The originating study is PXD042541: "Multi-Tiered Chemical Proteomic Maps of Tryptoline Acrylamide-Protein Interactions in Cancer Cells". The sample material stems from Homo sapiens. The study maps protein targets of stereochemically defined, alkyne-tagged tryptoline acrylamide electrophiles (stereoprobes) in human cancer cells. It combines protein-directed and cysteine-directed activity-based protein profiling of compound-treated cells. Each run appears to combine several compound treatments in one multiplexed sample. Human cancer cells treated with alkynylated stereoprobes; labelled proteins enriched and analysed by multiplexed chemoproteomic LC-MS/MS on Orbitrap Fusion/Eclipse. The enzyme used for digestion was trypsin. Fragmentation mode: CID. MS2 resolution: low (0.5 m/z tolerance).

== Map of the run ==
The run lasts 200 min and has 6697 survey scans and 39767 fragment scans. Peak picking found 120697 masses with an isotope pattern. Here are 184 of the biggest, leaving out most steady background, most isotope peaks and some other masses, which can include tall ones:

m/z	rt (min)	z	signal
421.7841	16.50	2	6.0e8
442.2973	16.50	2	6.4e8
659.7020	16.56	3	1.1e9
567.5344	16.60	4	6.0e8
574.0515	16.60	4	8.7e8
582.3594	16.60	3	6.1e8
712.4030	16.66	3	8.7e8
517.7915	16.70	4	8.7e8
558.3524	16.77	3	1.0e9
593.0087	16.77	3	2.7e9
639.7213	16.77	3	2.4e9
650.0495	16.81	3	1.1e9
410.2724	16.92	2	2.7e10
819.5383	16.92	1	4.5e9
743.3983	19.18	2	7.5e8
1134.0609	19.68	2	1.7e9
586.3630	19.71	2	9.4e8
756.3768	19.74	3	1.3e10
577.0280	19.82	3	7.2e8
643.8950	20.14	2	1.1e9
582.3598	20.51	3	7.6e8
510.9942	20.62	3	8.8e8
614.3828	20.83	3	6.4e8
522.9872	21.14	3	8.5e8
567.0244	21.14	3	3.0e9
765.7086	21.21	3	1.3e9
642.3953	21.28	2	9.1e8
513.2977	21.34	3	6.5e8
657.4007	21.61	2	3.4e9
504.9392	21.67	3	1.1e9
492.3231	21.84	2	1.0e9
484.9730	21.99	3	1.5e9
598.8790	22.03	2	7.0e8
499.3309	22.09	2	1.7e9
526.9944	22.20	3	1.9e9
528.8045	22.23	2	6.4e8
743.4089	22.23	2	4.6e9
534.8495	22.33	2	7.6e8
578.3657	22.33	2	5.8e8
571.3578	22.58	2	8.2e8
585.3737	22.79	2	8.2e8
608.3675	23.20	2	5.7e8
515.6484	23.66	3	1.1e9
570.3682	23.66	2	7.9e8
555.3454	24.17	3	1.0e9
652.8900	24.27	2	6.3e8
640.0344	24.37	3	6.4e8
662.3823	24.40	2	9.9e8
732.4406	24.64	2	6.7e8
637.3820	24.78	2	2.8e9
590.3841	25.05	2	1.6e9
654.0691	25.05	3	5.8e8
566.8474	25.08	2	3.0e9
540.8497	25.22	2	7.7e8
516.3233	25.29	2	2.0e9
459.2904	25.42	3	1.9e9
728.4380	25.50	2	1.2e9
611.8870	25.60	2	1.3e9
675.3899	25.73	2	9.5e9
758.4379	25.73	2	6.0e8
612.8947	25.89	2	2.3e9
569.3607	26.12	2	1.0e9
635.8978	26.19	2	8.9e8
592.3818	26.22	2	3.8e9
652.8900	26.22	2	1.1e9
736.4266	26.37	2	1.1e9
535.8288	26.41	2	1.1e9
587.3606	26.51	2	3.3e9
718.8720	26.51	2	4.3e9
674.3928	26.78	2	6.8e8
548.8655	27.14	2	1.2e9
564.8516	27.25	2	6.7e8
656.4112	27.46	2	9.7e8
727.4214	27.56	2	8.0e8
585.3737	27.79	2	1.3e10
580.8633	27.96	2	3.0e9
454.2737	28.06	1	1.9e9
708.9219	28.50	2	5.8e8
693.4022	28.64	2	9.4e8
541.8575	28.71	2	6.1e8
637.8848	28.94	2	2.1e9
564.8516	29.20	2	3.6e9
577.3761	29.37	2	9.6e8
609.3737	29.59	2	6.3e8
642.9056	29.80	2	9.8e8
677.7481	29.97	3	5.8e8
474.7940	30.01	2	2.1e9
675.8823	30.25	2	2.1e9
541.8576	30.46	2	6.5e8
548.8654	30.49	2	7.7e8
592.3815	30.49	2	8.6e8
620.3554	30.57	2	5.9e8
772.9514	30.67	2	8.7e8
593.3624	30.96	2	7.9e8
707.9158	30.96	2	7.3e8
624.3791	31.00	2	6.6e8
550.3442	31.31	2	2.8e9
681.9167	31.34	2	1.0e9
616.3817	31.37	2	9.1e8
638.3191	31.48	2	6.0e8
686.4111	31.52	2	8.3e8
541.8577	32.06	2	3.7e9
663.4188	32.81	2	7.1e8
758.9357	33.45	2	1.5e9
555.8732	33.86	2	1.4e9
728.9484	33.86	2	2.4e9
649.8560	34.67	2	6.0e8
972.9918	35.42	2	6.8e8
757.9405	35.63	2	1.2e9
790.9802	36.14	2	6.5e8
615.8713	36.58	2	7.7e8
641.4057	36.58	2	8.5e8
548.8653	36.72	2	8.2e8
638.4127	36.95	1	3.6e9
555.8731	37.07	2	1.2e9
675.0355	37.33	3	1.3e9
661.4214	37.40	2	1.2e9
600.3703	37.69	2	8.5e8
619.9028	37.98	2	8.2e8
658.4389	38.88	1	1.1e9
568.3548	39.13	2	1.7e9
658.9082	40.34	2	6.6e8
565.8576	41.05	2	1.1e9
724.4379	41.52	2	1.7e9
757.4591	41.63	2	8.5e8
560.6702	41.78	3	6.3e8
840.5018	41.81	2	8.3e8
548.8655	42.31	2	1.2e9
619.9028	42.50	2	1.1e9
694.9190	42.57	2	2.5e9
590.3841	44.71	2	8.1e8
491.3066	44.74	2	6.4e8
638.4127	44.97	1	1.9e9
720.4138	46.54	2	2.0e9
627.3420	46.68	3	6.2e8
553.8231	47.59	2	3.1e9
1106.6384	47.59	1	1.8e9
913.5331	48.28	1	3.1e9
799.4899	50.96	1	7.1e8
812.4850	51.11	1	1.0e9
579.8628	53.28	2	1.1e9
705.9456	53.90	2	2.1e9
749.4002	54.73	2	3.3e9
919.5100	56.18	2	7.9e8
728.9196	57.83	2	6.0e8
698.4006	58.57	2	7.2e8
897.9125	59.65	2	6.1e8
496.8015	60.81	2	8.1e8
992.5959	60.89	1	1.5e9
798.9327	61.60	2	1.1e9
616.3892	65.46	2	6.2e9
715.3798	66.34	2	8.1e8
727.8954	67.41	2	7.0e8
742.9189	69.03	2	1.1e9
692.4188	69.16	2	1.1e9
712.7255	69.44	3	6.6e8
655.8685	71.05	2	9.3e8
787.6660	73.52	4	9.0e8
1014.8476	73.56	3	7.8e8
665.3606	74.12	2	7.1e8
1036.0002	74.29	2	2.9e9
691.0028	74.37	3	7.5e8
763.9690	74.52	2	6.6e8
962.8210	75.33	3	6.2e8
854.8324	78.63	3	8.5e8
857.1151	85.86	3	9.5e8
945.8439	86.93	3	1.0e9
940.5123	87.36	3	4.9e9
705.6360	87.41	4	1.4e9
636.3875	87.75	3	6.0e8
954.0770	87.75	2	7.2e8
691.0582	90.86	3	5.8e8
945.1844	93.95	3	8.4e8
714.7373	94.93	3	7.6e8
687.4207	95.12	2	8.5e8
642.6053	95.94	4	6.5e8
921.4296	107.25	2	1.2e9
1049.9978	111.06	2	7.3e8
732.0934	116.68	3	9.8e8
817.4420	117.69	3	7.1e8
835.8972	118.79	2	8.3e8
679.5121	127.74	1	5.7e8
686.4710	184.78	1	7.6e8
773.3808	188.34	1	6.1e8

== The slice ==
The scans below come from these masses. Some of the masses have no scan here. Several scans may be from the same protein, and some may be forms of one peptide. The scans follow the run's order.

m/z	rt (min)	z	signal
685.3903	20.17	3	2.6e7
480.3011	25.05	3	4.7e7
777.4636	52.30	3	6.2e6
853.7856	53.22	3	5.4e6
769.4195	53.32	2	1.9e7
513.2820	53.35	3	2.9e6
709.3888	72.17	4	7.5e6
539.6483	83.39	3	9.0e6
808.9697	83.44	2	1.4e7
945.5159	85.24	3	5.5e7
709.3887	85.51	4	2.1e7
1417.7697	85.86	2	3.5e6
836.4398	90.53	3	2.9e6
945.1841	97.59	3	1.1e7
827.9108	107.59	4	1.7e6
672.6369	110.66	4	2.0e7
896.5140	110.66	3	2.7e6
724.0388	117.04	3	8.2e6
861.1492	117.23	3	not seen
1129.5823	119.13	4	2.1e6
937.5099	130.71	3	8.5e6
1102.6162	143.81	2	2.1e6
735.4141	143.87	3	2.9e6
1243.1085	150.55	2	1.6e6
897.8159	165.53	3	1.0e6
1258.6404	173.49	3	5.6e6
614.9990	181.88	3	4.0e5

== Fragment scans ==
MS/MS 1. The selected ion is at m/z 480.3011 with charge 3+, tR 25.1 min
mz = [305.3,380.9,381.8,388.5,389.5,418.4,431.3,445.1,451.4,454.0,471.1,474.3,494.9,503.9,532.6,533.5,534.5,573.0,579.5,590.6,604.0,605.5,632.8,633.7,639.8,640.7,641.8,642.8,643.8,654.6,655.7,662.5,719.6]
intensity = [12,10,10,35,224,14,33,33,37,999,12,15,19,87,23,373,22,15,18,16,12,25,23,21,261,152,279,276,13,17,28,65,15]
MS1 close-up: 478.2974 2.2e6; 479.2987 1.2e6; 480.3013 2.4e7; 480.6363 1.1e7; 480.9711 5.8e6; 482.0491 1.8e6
Peak assignments: 451.4: y1 | 389.5: y4++ | 454.0: y5++ | 533.5: b2 | 662.5: b3 | 534.5: b2 isotope
Best match: (+304.21)-LDEGLRK(+304.21) - 0.98
Source protein: E3 ubiquitin-protein ligase HUWE1 (HUWE1, Q7Z6Z7)

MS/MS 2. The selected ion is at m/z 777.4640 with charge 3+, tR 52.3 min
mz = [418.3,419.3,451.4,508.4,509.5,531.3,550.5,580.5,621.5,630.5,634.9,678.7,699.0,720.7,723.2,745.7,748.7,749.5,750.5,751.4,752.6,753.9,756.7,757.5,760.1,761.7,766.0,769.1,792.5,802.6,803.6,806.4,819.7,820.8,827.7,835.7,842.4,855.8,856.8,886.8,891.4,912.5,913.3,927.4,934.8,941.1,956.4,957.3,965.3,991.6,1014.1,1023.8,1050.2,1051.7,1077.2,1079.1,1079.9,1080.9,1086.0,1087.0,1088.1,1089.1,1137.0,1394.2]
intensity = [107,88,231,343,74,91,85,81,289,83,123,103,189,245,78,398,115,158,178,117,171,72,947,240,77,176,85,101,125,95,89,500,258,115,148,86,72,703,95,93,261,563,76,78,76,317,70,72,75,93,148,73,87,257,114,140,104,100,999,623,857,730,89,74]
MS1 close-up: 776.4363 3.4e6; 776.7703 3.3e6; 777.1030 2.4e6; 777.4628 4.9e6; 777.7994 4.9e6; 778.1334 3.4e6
Peak assignments: 451.4: y1 | 508.4: y2 | 621.5: y3 | 720.7: y4 | 819.7: y5 | 934.8: y6 | 748.7: y8++ | 835.7: b5 | 634.9: b6++ | 699.0: b7++ | 756.7: b8++ | 806.4: b9++ | 855.8: b10++ | 912.5: b11++ | 802.6: y5-NH3 | 509.5: y2 isotope | 820.8: y5 isotope
Best match: (+304.21)-NTSEVK(+304.21)EDVVLGK(+304.21) - 0.99
Source protein: Centriolar coiled-coil protein of 110 kDa (CCP110, O43303)

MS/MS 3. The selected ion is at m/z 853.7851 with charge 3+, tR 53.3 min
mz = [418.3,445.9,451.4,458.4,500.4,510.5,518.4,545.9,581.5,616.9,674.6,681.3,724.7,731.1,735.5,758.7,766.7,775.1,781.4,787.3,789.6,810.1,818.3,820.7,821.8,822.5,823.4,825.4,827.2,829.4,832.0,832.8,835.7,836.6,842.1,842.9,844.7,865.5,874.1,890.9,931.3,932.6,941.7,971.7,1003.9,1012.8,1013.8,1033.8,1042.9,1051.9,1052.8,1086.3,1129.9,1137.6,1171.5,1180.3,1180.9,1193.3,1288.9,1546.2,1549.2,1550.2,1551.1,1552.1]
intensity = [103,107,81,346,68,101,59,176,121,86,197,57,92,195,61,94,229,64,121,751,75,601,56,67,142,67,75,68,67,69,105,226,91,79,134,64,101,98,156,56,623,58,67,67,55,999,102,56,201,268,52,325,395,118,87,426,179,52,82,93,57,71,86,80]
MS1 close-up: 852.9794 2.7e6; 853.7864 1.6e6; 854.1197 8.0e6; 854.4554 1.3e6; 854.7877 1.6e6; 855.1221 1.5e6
Peak assignments: 458.4: y4 | 445.9: y5++ | 510.5: y6++ | 545.9: y7++ | 581.5: y8++ | 616.9: y9++ | 674.6: y10++ | 731.1: y11++ | 766.7: y12++ | 810.1: y13++ | 874.1: y14++ | 931.3: y15++ | 1012.8: y16++ | 1086.3: y17++ | 724.7: y17+++ | 1129.9: y18++ | 1180.3: y19++ | 787.3: y19+++ | 735.5: b14++ | 835.7: b16++ | 1051.9: b17++ | 1193.3: b20++ | 518.4: b5-H2O | 681.3: b6-H2O | 1042.9: b17-H2O++ or b17-NH3++
Best match: TVTSFYNQSAIDAAAEK(+304.21)PSVR - 0.99
Source protein: Branched-chain alpha-ketoacid dehydrogenase kinase (BCKDK, O14874)

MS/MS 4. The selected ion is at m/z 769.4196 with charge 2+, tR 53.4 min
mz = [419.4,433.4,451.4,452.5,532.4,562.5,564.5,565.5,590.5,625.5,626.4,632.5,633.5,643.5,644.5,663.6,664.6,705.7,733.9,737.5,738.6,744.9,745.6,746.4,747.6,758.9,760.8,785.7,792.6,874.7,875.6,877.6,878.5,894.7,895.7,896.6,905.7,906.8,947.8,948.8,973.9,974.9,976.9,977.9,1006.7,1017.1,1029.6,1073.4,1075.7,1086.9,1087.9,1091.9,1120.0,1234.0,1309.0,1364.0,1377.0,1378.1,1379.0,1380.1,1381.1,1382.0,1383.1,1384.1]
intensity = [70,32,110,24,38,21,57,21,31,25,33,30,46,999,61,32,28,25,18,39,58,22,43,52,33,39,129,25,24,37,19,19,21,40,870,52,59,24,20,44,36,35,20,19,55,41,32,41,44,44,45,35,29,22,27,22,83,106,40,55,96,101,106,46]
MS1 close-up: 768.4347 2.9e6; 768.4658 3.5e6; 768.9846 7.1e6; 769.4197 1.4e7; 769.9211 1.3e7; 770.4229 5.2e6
Peak assignments: 643.5: y6 | 905.7: y8 | 1006.7: y9 | 419.4: b1 | 532.4: b2 | 633.5: b3 | 895.7: b5 | 1091.9: b7 | 1364.0: b10 | 625.5: y6-H2O | 626.4: y6-NH3 | 877.6: b5-H2O | 878.5: b5-NH3 | 760.8: prec-H2O++ | 644.5: y6 isotope | 896.6: b5 isotope | 906.8: y8 isotope
Best match: (+304.21)-NLTFDPVSANR - 0.99
Source protein: E3 ubiquitin-protein ligase TRIM65 (TRIM65, Q6PJ69)

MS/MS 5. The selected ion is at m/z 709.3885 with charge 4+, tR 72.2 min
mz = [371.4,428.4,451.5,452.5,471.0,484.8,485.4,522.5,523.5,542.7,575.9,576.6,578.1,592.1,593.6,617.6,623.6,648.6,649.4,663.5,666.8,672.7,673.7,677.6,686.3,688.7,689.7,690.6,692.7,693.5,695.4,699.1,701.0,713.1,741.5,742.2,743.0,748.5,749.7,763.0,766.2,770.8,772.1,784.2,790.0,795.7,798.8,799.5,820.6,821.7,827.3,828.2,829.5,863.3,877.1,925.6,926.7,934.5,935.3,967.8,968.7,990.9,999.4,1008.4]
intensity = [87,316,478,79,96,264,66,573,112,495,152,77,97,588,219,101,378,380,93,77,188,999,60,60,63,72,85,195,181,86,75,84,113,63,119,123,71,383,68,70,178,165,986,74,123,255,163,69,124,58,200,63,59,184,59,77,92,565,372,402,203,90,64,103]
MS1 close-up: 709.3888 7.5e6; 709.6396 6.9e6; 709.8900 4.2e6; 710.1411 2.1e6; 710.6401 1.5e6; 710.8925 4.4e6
Peak assignments: 451.5: y1 | 522.5: y2 | 593.6: y3 | 820.6: y5 | 967.8: y6 | 763.0: y11++ | 741.5: b4 | 371.4: b4++ | 485.4: b6++ | 934.5: b14++ | 1008.4: b15++ | 452.5: y1 isotope | 523.5: y2 isotope | 821.7: y5 isotope | 968.7: y6 isotope
Best match: (+304.21)-LGEHN(+0.98)IEVLEGNEQFINAAK(+304.21) - 0.50; else (+304.21)-LGEHNIEVLEGNEQFINAAK(+304.21) with an M+1 precursor - 0.25; else (+304.21)-LGEHNIEVLEGN(+0.98)EQFINAAK(+304.21) - 0.10
Source protein: Serine protease 1 (PRSS1, P07477) (or a close relative)

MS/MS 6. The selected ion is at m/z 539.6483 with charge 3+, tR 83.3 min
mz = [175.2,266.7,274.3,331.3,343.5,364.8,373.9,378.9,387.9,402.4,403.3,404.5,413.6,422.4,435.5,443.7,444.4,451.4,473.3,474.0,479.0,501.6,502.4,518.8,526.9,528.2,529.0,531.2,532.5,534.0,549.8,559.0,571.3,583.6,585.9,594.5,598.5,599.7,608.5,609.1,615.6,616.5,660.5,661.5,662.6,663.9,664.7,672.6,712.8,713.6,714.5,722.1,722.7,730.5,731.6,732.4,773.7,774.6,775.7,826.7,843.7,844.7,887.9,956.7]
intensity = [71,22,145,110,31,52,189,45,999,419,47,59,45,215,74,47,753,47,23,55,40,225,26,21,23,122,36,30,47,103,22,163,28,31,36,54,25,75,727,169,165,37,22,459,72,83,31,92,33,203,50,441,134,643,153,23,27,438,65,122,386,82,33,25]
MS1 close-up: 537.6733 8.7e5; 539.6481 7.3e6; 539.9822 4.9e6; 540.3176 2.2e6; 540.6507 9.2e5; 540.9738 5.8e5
Peak assignments: 175.2: y1 | 274.3: y2 | 402.4: y3 | 501.6: y4 | 615.6: y5 | 730.5: y6 | 843.7: y7 | 422.4: y7++ | 956.7: y8 | 479.0: y8++ | 404.5: b1 | 532.5: b2 | 661.5: b3 | 331.3: b3++ | 774.6: b4 | 387.9: b4++ | 444.4: b5++ | 559.0: b7++ | 608.5: b8++ | 672.6: b9++ | 722.1: b10++ | 534.0: prec-H2O+++ | 403.3: y3 isotope | 502.4: y4 isotope | 616.5: y5 isotope | 662.6: b3 isotope | 731.6: y6 isotope | 775.7: b4 isotope | 844.7: y7 isotope
Best match: (+304.21)-VQEILDNVQVR - 0.99
Source protein: Centriolar coiled-coil protein of 110 kDa (CCP110, O43303)

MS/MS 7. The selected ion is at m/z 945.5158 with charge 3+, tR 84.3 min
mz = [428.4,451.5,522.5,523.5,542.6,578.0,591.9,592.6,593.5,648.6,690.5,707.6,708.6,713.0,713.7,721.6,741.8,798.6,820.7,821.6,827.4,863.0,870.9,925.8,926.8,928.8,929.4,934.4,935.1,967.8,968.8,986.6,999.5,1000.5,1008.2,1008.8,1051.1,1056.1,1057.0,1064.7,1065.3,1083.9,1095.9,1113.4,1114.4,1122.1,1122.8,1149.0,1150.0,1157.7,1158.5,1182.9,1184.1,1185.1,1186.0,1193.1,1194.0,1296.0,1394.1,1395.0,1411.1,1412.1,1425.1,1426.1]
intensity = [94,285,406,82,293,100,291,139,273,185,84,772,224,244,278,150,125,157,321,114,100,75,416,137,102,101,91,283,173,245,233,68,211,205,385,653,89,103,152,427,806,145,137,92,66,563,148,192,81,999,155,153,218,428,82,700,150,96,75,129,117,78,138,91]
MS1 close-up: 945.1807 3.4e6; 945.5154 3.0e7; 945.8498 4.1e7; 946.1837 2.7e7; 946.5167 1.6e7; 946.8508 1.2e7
Peak assignments: 451.5: y1 | 522.5: y2 | 593.5: y3 | 707.6: y4 | 820.7: y5 | 967.8: y6 | 1095.9: y7 | 870.9: b13++ | 1008.2: b15++ | 1064.7: b16++ | 690.5: y4-NH3 | 523.5: y2 isotope | 708.6: y4 isotope | 821.6: y5 isotope
Best match: (+304.21)-LGEHN(+0.98)IEVLEGNEQFINAAK(+304.21) - 0.70; else (+304.21)-LGEHNIEVLEGN(+0.98)EQFINAAK(+304.21) - 0.10
Localization is not certain.
Source protein: Serine protease 1 (PRSS1, P07477) (or a close relative), if the peptide is right

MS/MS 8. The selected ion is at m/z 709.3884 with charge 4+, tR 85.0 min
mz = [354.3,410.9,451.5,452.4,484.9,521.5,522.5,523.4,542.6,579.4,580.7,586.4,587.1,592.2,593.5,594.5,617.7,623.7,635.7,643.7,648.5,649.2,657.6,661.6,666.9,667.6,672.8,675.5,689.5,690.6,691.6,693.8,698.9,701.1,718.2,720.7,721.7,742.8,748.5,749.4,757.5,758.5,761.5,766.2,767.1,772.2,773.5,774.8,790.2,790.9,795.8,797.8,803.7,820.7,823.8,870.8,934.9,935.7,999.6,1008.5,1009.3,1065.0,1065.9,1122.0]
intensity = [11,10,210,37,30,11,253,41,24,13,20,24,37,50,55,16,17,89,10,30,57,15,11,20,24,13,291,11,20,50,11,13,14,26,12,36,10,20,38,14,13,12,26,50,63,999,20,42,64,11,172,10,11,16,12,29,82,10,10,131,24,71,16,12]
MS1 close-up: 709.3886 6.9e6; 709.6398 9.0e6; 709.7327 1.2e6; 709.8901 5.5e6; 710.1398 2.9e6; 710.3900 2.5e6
Peak assignments: 451.5: y1 | 522.5: y2 | 593.5: y3 | 748.5: b11++ | 870.8: b13++ | 934.9: b14++ | 772.2: b18+++ | 689.5: y4-H2O | 586.4: b3-H2O | 452.4: y1 isotope | 523.4: y2 isotope | 594.5: y3 isotope
Best match: (+304.21)-LGEHNIEVLEGN(+0.98)EQFINAAK(+304.21) - 0.55; else (+304.21)-LGEHNIEVLEGNEQ(+0.98)FINAAK(+304.21) - 0.15; else (+304.21)-LGEHN(+0.98)IEVLEGNEQFINAAK(+304.21) - 0.15; else (+304.21)-LGEHNIEVLEGNEQFINAAK(+304.21) with an M+1 precursor - 0.05
Source protein: Serine protease 1 (PRSS1, P07477) (or a close relative)

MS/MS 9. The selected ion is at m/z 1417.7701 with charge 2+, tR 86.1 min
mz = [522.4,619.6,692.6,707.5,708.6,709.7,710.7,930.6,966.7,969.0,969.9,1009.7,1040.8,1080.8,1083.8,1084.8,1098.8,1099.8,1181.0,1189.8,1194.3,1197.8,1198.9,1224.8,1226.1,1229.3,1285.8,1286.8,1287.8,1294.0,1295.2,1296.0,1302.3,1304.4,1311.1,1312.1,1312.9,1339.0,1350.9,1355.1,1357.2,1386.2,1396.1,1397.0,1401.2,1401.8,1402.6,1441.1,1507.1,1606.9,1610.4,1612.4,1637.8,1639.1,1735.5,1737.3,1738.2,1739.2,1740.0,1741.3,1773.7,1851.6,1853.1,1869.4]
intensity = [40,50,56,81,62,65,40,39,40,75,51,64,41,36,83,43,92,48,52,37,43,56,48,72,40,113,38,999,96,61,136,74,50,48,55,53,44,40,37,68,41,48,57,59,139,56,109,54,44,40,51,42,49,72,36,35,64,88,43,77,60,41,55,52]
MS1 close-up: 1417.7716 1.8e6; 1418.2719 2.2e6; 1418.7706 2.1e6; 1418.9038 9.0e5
Peak assignments: 522.4: y2 | 707.5: y4 | 1224.8: y8 | 1339.0: y9 | 1098.8: b7 | 1197.8: b8 | 1740.0: b13 | 1080.8: b7-H2O | 1294.0: b9-NH3 | 1099.8: b7 isotope | 1198.9: b8 isotope
Best match: (+304.21)-LGEHN(+0.98)IEVLEGNEQFINAAK(+304.21) - 0.50; else (+304.21)-LGEHNIEVLEGNEQFINAAK(+304.21) with an M+1 precursor - 0.05
A deamidated peptide is hard to tell from a heavier isotope of the unmodified one.
Source protein: Serine protease 1 (PRSS1, P07477) (or a close relative), if the peptide is right

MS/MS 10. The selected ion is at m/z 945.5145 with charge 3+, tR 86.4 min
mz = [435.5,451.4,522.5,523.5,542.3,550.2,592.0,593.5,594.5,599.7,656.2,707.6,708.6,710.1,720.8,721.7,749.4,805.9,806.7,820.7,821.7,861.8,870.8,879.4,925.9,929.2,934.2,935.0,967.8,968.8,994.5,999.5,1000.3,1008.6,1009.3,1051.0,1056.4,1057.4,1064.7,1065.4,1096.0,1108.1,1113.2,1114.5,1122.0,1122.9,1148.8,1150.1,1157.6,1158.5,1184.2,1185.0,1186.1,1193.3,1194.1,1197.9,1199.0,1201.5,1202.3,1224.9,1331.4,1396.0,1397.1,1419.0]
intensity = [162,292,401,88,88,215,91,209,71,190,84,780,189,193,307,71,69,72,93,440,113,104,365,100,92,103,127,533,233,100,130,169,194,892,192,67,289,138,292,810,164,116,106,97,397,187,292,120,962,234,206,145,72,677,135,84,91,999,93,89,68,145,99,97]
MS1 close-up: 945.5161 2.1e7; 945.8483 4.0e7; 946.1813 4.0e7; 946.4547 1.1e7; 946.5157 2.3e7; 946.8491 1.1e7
Peak assignments: 451.4: y1 | 522.5: y2 | 593.5: y3 | 707.6: y4 | 820.7: y5 | 967.8: y6 | 1224.9: y8 | 1396.0: y10 | 550.2: b7++ | 1197.9: b8 | 599.7: b8++ | 656.2: b9++ | 720.8: b10++ | 749.4: b11++ | 805.9: b12++ | 870.8: b13++ | 935.0: b14++ | 1064.7: b16++ | 1122.0: b17++ | 861.8: b13-H2O++ | 523.5: y2 isotope | 594.5: y3 isotope | 708.6: y4 isotope | 821.7: y5 isotope | 968.8: y6 isotope | 1397.1: y10 isotope
Best match: (+304.21)-LGEHN(+0.98)IEVLEGNEQFINAAK(+304.21) - 0.90
Source protein: Serine protease 1 (PRSS1, P07477) (or a close relative)

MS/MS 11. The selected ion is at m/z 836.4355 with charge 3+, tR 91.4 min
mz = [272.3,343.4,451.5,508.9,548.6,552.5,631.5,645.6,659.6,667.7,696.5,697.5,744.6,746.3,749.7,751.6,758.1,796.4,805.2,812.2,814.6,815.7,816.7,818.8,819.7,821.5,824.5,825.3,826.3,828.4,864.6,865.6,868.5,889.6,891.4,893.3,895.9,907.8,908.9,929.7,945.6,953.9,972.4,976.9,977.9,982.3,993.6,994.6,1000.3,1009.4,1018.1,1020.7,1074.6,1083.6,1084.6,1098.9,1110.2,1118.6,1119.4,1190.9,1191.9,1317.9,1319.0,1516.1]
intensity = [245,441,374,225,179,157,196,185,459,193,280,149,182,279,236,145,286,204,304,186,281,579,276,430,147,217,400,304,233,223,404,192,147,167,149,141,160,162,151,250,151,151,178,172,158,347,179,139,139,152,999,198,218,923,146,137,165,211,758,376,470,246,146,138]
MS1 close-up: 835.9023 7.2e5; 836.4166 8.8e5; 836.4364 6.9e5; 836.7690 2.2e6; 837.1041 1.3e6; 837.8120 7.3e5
Peak assignments: 272.3: y2 | 343.4: y3 | 864.6: y8 | 993.6: y9 | 1317.9: y12 | 659.6: y12++ | 631.5: b3 | 744.6: b4 | 815.7: b5 | 929.7: b6 | 1190.9: b9 | 758.1: b12++ | 982.3: b16++ | 1118.6: b19++ | 816.7: b5 isotope | 865.6: y8 isotope | 994.6: y9 isotope | 1319.0: y12 isotope
Best match: (+304.21)-NVLLANSSSPQVEGDFAMAPR - 0.99
Source protein: Protein angel homolog 1 (ANGEL1, Q9UNK9)

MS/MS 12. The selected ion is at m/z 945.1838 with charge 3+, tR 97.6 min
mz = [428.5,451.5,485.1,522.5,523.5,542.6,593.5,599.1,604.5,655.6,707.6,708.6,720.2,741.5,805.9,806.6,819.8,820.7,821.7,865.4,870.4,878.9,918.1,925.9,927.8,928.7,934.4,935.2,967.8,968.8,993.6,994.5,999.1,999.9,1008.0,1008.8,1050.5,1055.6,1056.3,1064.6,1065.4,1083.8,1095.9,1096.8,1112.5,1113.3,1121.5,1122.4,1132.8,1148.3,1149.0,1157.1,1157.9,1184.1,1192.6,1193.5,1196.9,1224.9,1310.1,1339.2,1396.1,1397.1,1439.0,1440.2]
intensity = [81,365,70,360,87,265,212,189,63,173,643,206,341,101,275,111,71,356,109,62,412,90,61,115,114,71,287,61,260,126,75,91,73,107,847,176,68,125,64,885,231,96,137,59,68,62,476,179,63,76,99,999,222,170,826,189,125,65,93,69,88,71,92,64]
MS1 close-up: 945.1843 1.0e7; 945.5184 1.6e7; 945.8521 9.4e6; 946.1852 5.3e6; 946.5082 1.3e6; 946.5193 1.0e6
Against scan 10, this peptide measures about 0.99 Da lighter. The peaks in common include scan 10's b17++, y1, y2, y3, y4, y5, y6 and y8.
Peak assignments: 451.5: y1 | 522.5: y2 | 593.5: y3 | 707.6: y4 | 820.7: y5 | 967.8: y6 | 1095.9: y7 | 1224.9: y8 | 819.8: y12++ | 604.5: b3 | 741.5: b4 | 428.5: b5++ | 1196.9: b8 | 599.1: b8++ | 655.6: b9++ | 1439.0: b10 | 720.2: b10++ | 805.9: b12++ | 870.4: b13++ | 934.4: b14++ | 1008.0: b15++ | 1064.6: b16++ | 1121.5: b17++ | 1192.6: b19++ | 523.5: y2 isotope | 708.6: y4 isotope | 821.7: y5 isotope | 1096.8: y7 isotope | 1440.2: b10 isotope
Best match: (+304.21)-LGEHNIEVLEGNEQFINAAK(+304.21) - 0.99
Source protein: Serine protease 1 (PRSS1, P07477) (or a close relative)

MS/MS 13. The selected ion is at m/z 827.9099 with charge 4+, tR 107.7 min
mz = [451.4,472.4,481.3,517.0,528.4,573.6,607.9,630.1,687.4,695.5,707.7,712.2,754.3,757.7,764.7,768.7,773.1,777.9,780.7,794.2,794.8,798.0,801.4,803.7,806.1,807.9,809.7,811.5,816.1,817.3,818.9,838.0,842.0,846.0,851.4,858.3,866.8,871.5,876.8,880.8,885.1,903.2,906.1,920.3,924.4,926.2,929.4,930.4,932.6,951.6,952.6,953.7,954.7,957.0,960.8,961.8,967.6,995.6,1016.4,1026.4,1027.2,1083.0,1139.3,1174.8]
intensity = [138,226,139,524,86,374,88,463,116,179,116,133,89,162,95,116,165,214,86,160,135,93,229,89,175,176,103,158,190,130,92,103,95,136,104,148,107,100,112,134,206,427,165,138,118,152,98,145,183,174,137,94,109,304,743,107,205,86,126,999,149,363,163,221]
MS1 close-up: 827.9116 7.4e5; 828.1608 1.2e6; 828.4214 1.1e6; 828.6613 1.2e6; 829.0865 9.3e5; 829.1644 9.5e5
Peak assignments: 846.0: y15++ | 903.2: y16++ | 960.8: y17++ | 1139.3: y20++ | 1174.8: y21++ | 517.0: b8++ | 573.6: b9++ | 630.1: b10++ | 528.4: b3-H2O | 951.6: b16++ or y17-H2O++
Best match: (+304.21)-GLAQSSLALLMDNPGEENAASEDRWSSR - 0.90
Source protein: Protein angel homolog 1 (ANGEL1, Q9UNK9)

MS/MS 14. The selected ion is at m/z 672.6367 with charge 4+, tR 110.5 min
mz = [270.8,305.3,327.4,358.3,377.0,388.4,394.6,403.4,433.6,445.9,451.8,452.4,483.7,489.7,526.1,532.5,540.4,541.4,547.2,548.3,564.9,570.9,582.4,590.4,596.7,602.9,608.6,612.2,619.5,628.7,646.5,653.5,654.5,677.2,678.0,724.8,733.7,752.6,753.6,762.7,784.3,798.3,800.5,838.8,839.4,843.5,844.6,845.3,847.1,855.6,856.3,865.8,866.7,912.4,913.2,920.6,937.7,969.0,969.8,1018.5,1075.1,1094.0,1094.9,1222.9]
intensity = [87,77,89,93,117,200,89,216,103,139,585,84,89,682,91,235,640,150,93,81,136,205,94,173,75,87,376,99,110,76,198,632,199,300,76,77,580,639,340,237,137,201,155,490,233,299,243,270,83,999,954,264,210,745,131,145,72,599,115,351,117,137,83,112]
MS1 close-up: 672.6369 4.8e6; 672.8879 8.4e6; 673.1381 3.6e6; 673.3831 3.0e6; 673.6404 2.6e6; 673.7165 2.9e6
Peak assignments: 403.4: y3 | 540.4: y4 | 270.8: y4++ | 653.5: y5 | 327.4: y5++ | 752.6: y6 | 377.0: y6++ | 865.8: y7 | 433.6: y7++ | 1222.9: y10 | 612.2: y10++ | 590.4: y12+++ | 628.7: y13+++ | 532.5: b2 | 619.5: b3 | 920.6: b6 | 677.2: b7++ | 733.7: b8++ | 798.3: b9++ | 855.6: b10++ | 912.4: b11++ | 969.0: b12++ | 1018.5: b13++ | 1075.1: b14++ | 838.8: b17+++ | 541.4: y4 isotope | 654.5: y5 isotope | 753.6: y6 isotope
Best match: (+304.21)-LNSGEDK(+304.21)IEDILVLHLDR - 0.99
Source protein: Type II inositol 1,4,5-trisphosphate 5-phosphatase (INPP5B, P32019) (or a close relative)

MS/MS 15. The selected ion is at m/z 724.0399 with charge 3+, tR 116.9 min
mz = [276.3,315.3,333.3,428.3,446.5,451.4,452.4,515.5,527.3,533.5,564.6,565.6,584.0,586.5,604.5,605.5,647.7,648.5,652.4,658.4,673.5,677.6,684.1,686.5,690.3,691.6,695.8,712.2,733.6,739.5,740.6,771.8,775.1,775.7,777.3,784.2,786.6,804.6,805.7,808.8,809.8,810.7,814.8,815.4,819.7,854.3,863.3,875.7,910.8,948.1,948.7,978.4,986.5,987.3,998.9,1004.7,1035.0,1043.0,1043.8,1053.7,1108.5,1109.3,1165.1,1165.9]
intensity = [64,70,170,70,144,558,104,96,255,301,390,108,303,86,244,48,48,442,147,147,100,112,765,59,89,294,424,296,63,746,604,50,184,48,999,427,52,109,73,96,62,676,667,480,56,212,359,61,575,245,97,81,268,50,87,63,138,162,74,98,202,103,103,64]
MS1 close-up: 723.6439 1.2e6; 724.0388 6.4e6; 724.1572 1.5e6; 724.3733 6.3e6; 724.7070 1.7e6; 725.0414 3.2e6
Peak assignments: 276.3: y2 | 333.3: y3 | 446.5: y4 | 533.5: y5 | 604.5: y6 | 691.6: y7 | 804.6: y8 | 875.7: y9 | 1004.7: y10 | 652.4: b3 | 739.5: b4 | 1053.7: b7 | 584.0: b8++ | 648.5: b9++ | 684.1: b10++ | 784.2: b12++ | 819.7: b13++ | 863.3: b14++ | 948.1: b16++ | 998.9: b17++ | 315.3: y3-H2O | 515.5: y5-H2O | 673.5: y7-H2O | 786.6: y8-H2O | 775.1: b12-H2O++ | 810.7: b13-H2O++ | 854.3: b14-H2O++ | 910.8: b15-H2O++ | 605.5: y6 isotope | 805.7: y8 isotope
Best match: (+304.21)-DTMSDQALEALSASLGTR - 0.99
Source protein: Calpastatin (CAST, P20810)

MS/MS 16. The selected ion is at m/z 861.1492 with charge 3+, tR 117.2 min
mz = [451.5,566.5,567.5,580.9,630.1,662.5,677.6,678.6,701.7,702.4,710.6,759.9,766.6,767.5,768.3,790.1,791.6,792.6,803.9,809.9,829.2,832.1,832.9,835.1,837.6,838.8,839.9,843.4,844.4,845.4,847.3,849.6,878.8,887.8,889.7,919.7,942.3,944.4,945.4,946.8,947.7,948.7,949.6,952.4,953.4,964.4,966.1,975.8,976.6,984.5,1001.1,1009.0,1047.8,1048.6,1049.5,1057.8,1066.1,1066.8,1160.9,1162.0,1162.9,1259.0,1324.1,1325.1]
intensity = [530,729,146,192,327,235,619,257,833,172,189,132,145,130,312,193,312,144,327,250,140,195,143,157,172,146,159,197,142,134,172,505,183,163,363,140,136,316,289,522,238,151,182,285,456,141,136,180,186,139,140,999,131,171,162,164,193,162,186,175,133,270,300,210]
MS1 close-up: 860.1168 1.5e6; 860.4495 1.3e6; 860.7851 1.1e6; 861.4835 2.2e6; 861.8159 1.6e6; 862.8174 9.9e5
Peak assignments: 451.5: y1 | 566.5: y2 | 889.7: y5 | 946.8: y6 | 768.3: y12++ | 1047.8: b7 | 1160.9: b8 | 710.6: b11++ | 847.3: b14++ | 952.4: b16++ | 1009.0: b17++ | 662.5: y3-NH3 | 701.7: b11-H2O++ | 567.5: y2 isotope | 947.7: y6 isotope
Best match: (+304.21)-EEGLSQVLSTASEGPLIDK(+304.21) - 0.99
Source protein: Protein angel homolog 1 (ANGEL1, Q9UNK9)

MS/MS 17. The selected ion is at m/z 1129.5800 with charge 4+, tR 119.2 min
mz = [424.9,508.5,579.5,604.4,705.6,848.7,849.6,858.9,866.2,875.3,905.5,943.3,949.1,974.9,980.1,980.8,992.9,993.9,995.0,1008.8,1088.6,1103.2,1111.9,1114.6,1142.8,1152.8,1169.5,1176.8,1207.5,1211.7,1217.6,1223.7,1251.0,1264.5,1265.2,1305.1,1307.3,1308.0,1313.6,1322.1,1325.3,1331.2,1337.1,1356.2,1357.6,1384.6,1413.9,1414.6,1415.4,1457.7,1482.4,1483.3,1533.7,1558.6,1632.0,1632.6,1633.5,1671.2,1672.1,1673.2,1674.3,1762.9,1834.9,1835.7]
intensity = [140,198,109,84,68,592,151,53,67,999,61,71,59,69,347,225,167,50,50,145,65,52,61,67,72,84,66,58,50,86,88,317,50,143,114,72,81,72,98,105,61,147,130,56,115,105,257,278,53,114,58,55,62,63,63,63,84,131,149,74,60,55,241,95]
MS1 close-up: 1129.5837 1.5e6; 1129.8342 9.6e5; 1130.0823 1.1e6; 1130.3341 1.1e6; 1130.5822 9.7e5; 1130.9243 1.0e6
Peak assignments: 508.5: y2 | 579.5: y3 | 848.7: y6 | 424.9: y6++ | 992.9: y8 | 1152.8: y9 | 1251.0: y22++ | 1384.6: y25++ | 1305.1: y34+++ | 604.4: b3 | 705.6: b4 | 1142.8: b9 | 875.3: b12++ | 980.1: b14++ | 1008.8: b15++ | 1264.5: b20++ | 1322.1: b21++ | 1357.6: b22++ | 1413.9: b23++ | 1457.7: b24++ | 1558.6: b26++ | 1632.0: b27++ | 1211.7: b10-H2O | 849.6: y6 isotope | 993.9: y8 isotope
Best match: (+304.21)-EGITGPPADSSK(+304.21)PIGPDDAIDALSSDFTC(+57.02)GSPTAAGK(+304.21) - 0.99
Source protein: Calpastatin (CAST, P20810)

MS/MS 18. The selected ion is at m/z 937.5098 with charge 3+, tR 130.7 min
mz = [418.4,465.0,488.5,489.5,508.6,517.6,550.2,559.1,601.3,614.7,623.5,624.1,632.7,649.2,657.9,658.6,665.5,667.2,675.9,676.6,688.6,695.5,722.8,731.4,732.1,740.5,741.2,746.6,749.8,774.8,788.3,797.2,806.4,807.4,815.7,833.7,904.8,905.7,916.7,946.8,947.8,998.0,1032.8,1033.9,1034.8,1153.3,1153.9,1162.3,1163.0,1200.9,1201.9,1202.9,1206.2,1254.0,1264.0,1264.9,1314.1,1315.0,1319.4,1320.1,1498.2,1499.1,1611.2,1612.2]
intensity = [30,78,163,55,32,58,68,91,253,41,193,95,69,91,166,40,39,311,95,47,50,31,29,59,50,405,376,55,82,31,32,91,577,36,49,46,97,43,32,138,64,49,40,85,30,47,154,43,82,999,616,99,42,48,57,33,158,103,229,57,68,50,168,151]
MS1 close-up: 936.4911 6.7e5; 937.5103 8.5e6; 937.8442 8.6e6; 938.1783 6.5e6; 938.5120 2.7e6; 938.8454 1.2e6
Peak assignments: 488.5: y4 | 688.6: y6 | 904.8: y8 | 1032.8: y9 | 1200.9: y11 | 601.3: y11++ | 1314.1: y12 | 657.9: y12++ | 731.4: y13++ | 774.8: y14++ | 418.4: b1 | 746.6: b4 | 833.7: b5 | 946.8: b6 | 1033.9: b7 | 1264.0: b9 | 1498.2: b11 | 749.8: b11++ | 1611.2: b12 | 806.4: b12++ | 998.0: b16++ | 1162.3: b19++ | 658.6: b3-NH3 | 815.7: b5-H2O | 740.5: b11-H2O++ | 797.2: b12-H2O++ | 489.5: y4 isotope | 905.7: y8 isotope | 947.8: b6 isotope | 1034.8: b7 isotope | 1201.9: y11 isotope | 1264.9: b9 isotope | 1315.0: y12 isotope | 1499.1: b11 isotope | 1612.2: b12 isotope
Best match: (+304.21)-IQEASLSTESFLPAQSESISLIR - 0.99
Source protein: Centriolar coiled-coil protein of 110 kDa (CCP110, O43303)

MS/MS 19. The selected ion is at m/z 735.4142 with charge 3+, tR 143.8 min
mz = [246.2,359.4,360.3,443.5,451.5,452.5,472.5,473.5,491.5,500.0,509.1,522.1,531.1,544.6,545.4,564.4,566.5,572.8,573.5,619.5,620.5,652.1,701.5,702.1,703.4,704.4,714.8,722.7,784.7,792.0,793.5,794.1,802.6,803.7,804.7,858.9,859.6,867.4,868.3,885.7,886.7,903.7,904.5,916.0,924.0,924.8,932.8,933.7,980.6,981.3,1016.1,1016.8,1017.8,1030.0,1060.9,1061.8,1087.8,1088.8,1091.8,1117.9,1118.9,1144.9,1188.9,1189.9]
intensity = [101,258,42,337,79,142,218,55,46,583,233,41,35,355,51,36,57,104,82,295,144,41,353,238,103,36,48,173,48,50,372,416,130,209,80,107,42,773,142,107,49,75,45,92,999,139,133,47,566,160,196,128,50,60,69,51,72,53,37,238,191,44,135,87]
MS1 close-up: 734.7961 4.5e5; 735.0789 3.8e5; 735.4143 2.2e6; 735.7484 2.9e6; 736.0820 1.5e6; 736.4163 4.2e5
Peak assignments: 246.2: y2 | 359.4: y3 | 472.5: y4 | 619.5: y5 | 803.7: y7 | 932.8: y8 | 1060.9: y9 | 531.1: y9++ | 1117.9: y10 | 1188.9: y11 | 702.1: y13++ | 491.5: b2 | 703.4: b4 | 802.6: b5 | 903.7: b6 | 452.5: b6++ | 509.1: b7++ | 1087.8: b8 | 544.6: b8++ | 701.5: b11++ | 793.5: b13++ | 867.4: b14++ | 924.0: b15++ | 1016.1: b17++ | 522.1: y9-H2O++ | 885.7: b6-H2O | 360.3: y3 isotope | 620.5: y5 isotope | 704.4: b4 isotope | 804.7: y7 isotope | 886.7: b6-H2O isotope | 904.5: b6 isotope | 933.7: y8 isotope | 1061.8: y9 isotope | 1088.8: b8 isotope | 1118.9: y10 isotope | 1189.9: y11 isotope
Best match: (+304.21)-ADPDVTLAGQEAIFILAR - 0.99
Source protein: DNA polymerase epsilon subunit 4 (POLE4, Q9NR33)

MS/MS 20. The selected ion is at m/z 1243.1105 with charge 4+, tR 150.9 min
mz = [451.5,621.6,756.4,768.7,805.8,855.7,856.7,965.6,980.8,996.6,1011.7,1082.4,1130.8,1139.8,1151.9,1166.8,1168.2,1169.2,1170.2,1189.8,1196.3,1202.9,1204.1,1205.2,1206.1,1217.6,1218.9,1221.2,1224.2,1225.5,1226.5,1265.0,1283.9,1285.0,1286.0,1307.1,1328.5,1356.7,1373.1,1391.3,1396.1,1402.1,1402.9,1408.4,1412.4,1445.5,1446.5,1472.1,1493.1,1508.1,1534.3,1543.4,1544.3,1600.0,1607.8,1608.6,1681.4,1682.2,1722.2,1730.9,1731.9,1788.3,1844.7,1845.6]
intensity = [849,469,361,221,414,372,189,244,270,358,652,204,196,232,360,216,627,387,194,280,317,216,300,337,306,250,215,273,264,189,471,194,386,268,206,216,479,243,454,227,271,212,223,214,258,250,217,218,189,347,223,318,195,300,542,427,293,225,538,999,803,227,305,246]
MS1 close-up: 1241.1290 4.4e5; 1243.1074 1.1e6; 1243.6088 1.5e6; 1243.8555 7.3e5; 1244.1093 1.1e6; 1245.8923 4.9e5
Peak assignments: nothing assigned
Best match: unknown

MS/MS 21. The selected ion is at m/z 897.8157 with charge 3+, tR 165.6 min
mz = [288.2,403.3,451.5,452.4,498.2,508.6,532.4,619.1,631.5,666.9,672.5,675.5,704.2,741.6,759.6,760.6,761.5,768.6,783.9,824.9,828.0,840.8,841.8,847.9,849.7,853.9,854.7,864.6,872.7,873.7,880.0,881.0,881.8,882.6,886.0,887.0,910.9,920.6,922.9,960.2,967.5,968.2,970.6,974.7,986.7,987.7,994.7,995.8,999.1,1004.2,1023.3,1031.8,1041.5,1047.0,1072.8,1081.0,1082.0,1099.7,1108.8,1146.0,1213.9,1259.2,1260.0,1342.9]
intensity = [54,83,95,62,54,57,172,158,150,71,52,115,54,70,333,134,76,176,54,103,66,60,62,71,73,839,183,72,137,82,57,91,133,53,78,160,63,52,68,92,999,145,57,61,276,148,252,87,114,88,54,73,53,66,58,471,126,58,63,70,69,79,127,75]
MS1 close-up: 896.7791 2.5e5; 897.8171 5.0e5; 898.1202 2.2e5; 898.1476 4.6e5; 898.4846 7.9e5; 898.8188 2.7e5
Peak assignments: 288.2: y2 | 403.3: y3 | 532.4: y4 | 631.5: y5 | 759.6: y6 | 872.7: y7 | 986.7: y8 | 1099.7: y9 | 1213.9: y10 | 1342.9: y11 | 849.7: y14++ | 768.6: b4 | 881.8: b5 | 994.7: b6 | 1108.8: b7 | 619.1: b8++ | 675.5: b9++ | 853.9: b12++ | 967.5: b14++ | 1081.0: b16++ | 741.6: y6-H2O | 864.6: b5-NH3 | 760.6: y6 isotope | 873.7: y7 isotope | 882.6: b5 isotope | 987.7: y8 isotope | 995.8: b6 isotope
Best match: (+304.21)-FDNSLINQIENLNIQVEDIR - 0.99
Source protein: Lysyl oxidase homolog 2 (LOXL2, Q9Y4K0)

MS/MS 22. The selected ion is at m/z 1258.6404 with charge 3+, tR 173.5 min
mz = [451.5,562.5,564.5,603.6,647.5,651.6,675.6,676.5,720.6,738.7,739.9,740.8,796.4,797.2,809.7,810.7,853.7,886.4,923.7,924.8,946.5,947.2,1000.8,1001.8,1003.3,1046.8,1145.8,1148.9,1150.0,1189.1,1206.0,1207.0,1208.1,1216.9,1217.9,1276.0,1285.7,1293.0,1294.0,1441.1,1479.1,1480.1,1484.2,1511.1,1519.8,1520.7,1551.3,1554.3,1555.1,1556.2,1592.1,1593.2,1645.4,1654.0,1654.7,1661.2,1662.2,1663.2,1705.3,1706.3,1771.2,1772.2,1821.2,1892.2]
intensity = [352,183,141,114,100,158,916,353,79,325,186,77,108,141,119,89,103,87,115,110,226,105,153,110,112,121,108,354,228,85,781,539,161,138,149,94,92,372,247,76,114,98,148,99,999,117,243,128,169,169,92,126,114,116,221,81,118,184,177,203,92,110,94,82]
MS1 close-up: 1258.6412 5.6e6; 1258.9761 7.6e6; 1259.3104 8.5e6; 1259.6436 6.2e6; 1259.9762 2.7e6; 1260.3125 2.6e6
Peak assignments: 451.5: y1 | 564.5: y2 | 651.6: y3 | 738.7: y4 | 809.7: y5 | 923.7: y6 | 1206.0: y9 | 603.6: y9++ | 1293.0: y10 | 1555.1: y12 | 886.4: y14++ | 562.5: b2 | 675.6: b3 | 1000.8: b6 | 1216.9: b8 | 946.5: b14++ | 1148.9: y8 or y19++ | 1662.2: y28-H2O++ or b28++ | 676.5: b3 isotope | 1001.8: b6 isotope | 1207.0: y9 isotope | 1294.0: y10 isotope | 1556.2: y12 isotope
Best match: (+304.21)-EQLPPMSEDFLLDALSEDFSGPQNASSLK(+304.21) - 0.99
Source protein: Calpastatin (CAST, P20810)

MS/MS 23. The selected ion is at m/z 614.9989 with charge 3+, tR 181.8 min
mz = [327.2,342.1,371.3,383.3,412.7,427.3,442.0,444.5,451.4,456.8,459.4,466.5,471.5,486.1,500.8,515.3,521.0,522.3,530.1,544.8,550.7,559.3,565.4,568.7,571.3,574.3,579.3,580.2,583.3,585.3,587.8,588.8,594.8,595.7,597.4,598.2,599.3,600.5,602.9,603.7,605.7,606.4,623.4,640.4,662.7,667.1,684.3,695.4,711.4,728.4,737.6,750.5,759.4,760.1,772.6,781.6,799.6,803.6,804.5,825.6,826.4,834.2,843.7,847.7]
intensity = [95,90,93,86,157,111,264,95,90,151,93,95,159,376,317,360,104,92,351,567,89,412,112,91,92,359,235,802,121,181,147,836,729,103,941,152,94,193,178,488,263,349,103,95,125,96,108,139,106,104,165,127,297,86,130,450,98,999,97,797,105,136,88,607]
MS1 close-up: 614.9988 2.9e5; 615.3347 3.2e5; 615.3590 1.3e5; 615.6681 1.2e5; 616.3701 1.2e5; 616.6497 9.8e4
Peak assignments: nothing assigned
Best match: unassigned

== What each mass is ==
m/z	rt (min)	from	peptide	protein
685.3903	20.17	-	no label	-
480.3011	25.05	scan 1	(+304.21)-LDEGLRK(+304.21)	HUWE1
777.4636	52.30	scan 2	(+304.21)-NTSEVK(+304.21)EDVVLGK(+304.21)	CCP110
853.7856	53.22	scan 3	TVTSFYNQSAIDAAAEK(+304.21)PSVR	BCKDK
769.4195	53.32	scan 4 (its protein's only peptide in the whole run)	(+304.21)-NLTFDPVSANR	TRIM65 (rests on one peptide)
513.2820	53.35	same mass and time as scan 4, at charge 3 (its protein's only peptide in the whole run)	(+304.21)-NLTFDPVSANR	TRIM65 (rests on one peptide)
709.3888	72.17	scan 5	(+304.21)-LGEHN(+0.98)IEVLEGNEQFINAAK(+304.21) (modification uncertain)	PRSS1 (or a close relative)
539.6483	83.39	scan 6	(+304.21)-VQEILDNVQVR	CCP110
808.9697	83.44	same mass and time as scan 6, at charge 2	(+304.21)-VQEILDNVQVR	CCP110
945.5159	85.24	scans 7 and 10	(+304.21)-LGEHN(+0.98)IEVLEGNEQFINAAK(+304.21)	PRSS1 (or a close relative)
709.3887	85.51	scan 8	(+304.21)-LGEHNIEVLEGN(+0.98)EQFINAAK(+304.21) (modification uncertain)	PRSS1 (or a close relative)
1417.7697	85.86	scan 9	(+304.21)-LGEHN(+0.98)IEVLEGNEQFINAAK(+304.21) (uncertain)	PRSS1 (or a close relative), if the peptide is right
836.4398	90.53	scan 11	(+304.21)-NVLLANSSSPQVEGDFAMAPR	ANGEL1
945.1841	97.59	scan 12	(+304.21)-LGEHNIEVLEGNEQFINAAK(+304.21)	PRSS1 (or a close relative)
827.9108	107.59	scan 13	(+304.21)-GLAQSSLALLMDNPGEENAASEDRWSSR	ANGEL1
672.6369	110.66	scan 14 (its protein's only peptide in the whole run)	(+304.21)-LNSGEDK(+304.21)IEDILVLHLDR	INPP5B (or a close relative) (rests on one peptide)
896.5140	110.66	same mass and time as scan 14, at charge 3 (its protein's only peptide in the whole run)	(+304.21)-LNSGEDK(+304.21)IEDILVLHLDR	INPP5B (or a close relative) (rests on one peptide)
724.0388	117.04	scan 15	(+304.21)-DTMSDQALEALSASLGTR	CAST
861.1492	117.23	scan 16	(+304.21)-EEGLSQVLSTASEGPLIDK(+304.21)	ANGEL1
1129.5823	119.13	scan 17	(+304.21)-EGITGPPADSSK(+304.21)PIGPDDAIDALSSDFTC(+57.02)GSPTAAGK(+304.21)	CAST
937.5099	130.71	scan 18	(+304.21)-IQEASLSTESFLPAQSESISLIR	CCP110
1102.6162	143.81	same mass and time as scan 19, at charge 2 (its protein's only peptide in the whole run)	(+304.21)-ADPDVTLAGQEAIFILAR	POLE4 (rests on one peptide)
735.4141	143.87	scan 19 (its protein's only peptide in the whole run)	(+304.21)-ADPDVTLAGQEAIFILAR	POLE4 (rests on one peptide)
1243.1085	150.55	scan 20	no label	-
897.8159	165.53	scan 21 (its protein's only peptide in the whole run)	(+304.21)-FDNSLINQIENLNIQVEDIR	LOXL2 (rests on one peptide)
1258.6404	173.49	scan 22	(+304.21)-EQLPPMSEDFLLDALSEDFSGPQNASSLK(+304.21)	CAST
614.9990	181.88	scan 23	no label	-

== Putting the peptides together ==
- Scans 2, 6 and 18: 3 peptides of Centriolar coiled-coil protein of 110 kDa (CCP110, O43303). These scans cover residues 15-37, 82-92 and 445-457 of its 1012 residues.
- Scans 11, 13 and 16: 3 peptides of Protein angel homolog 1 (ANGEL1, Q9UNK9). These scans cover residues 30-50 and 66-112 of its 670 residues.
- Scans 15, 17 and 22: 3 peptides of Calpastatin (CAST, P20810). These scans cover residues 213-249, 284-301 and 501-529 of its 708 residues.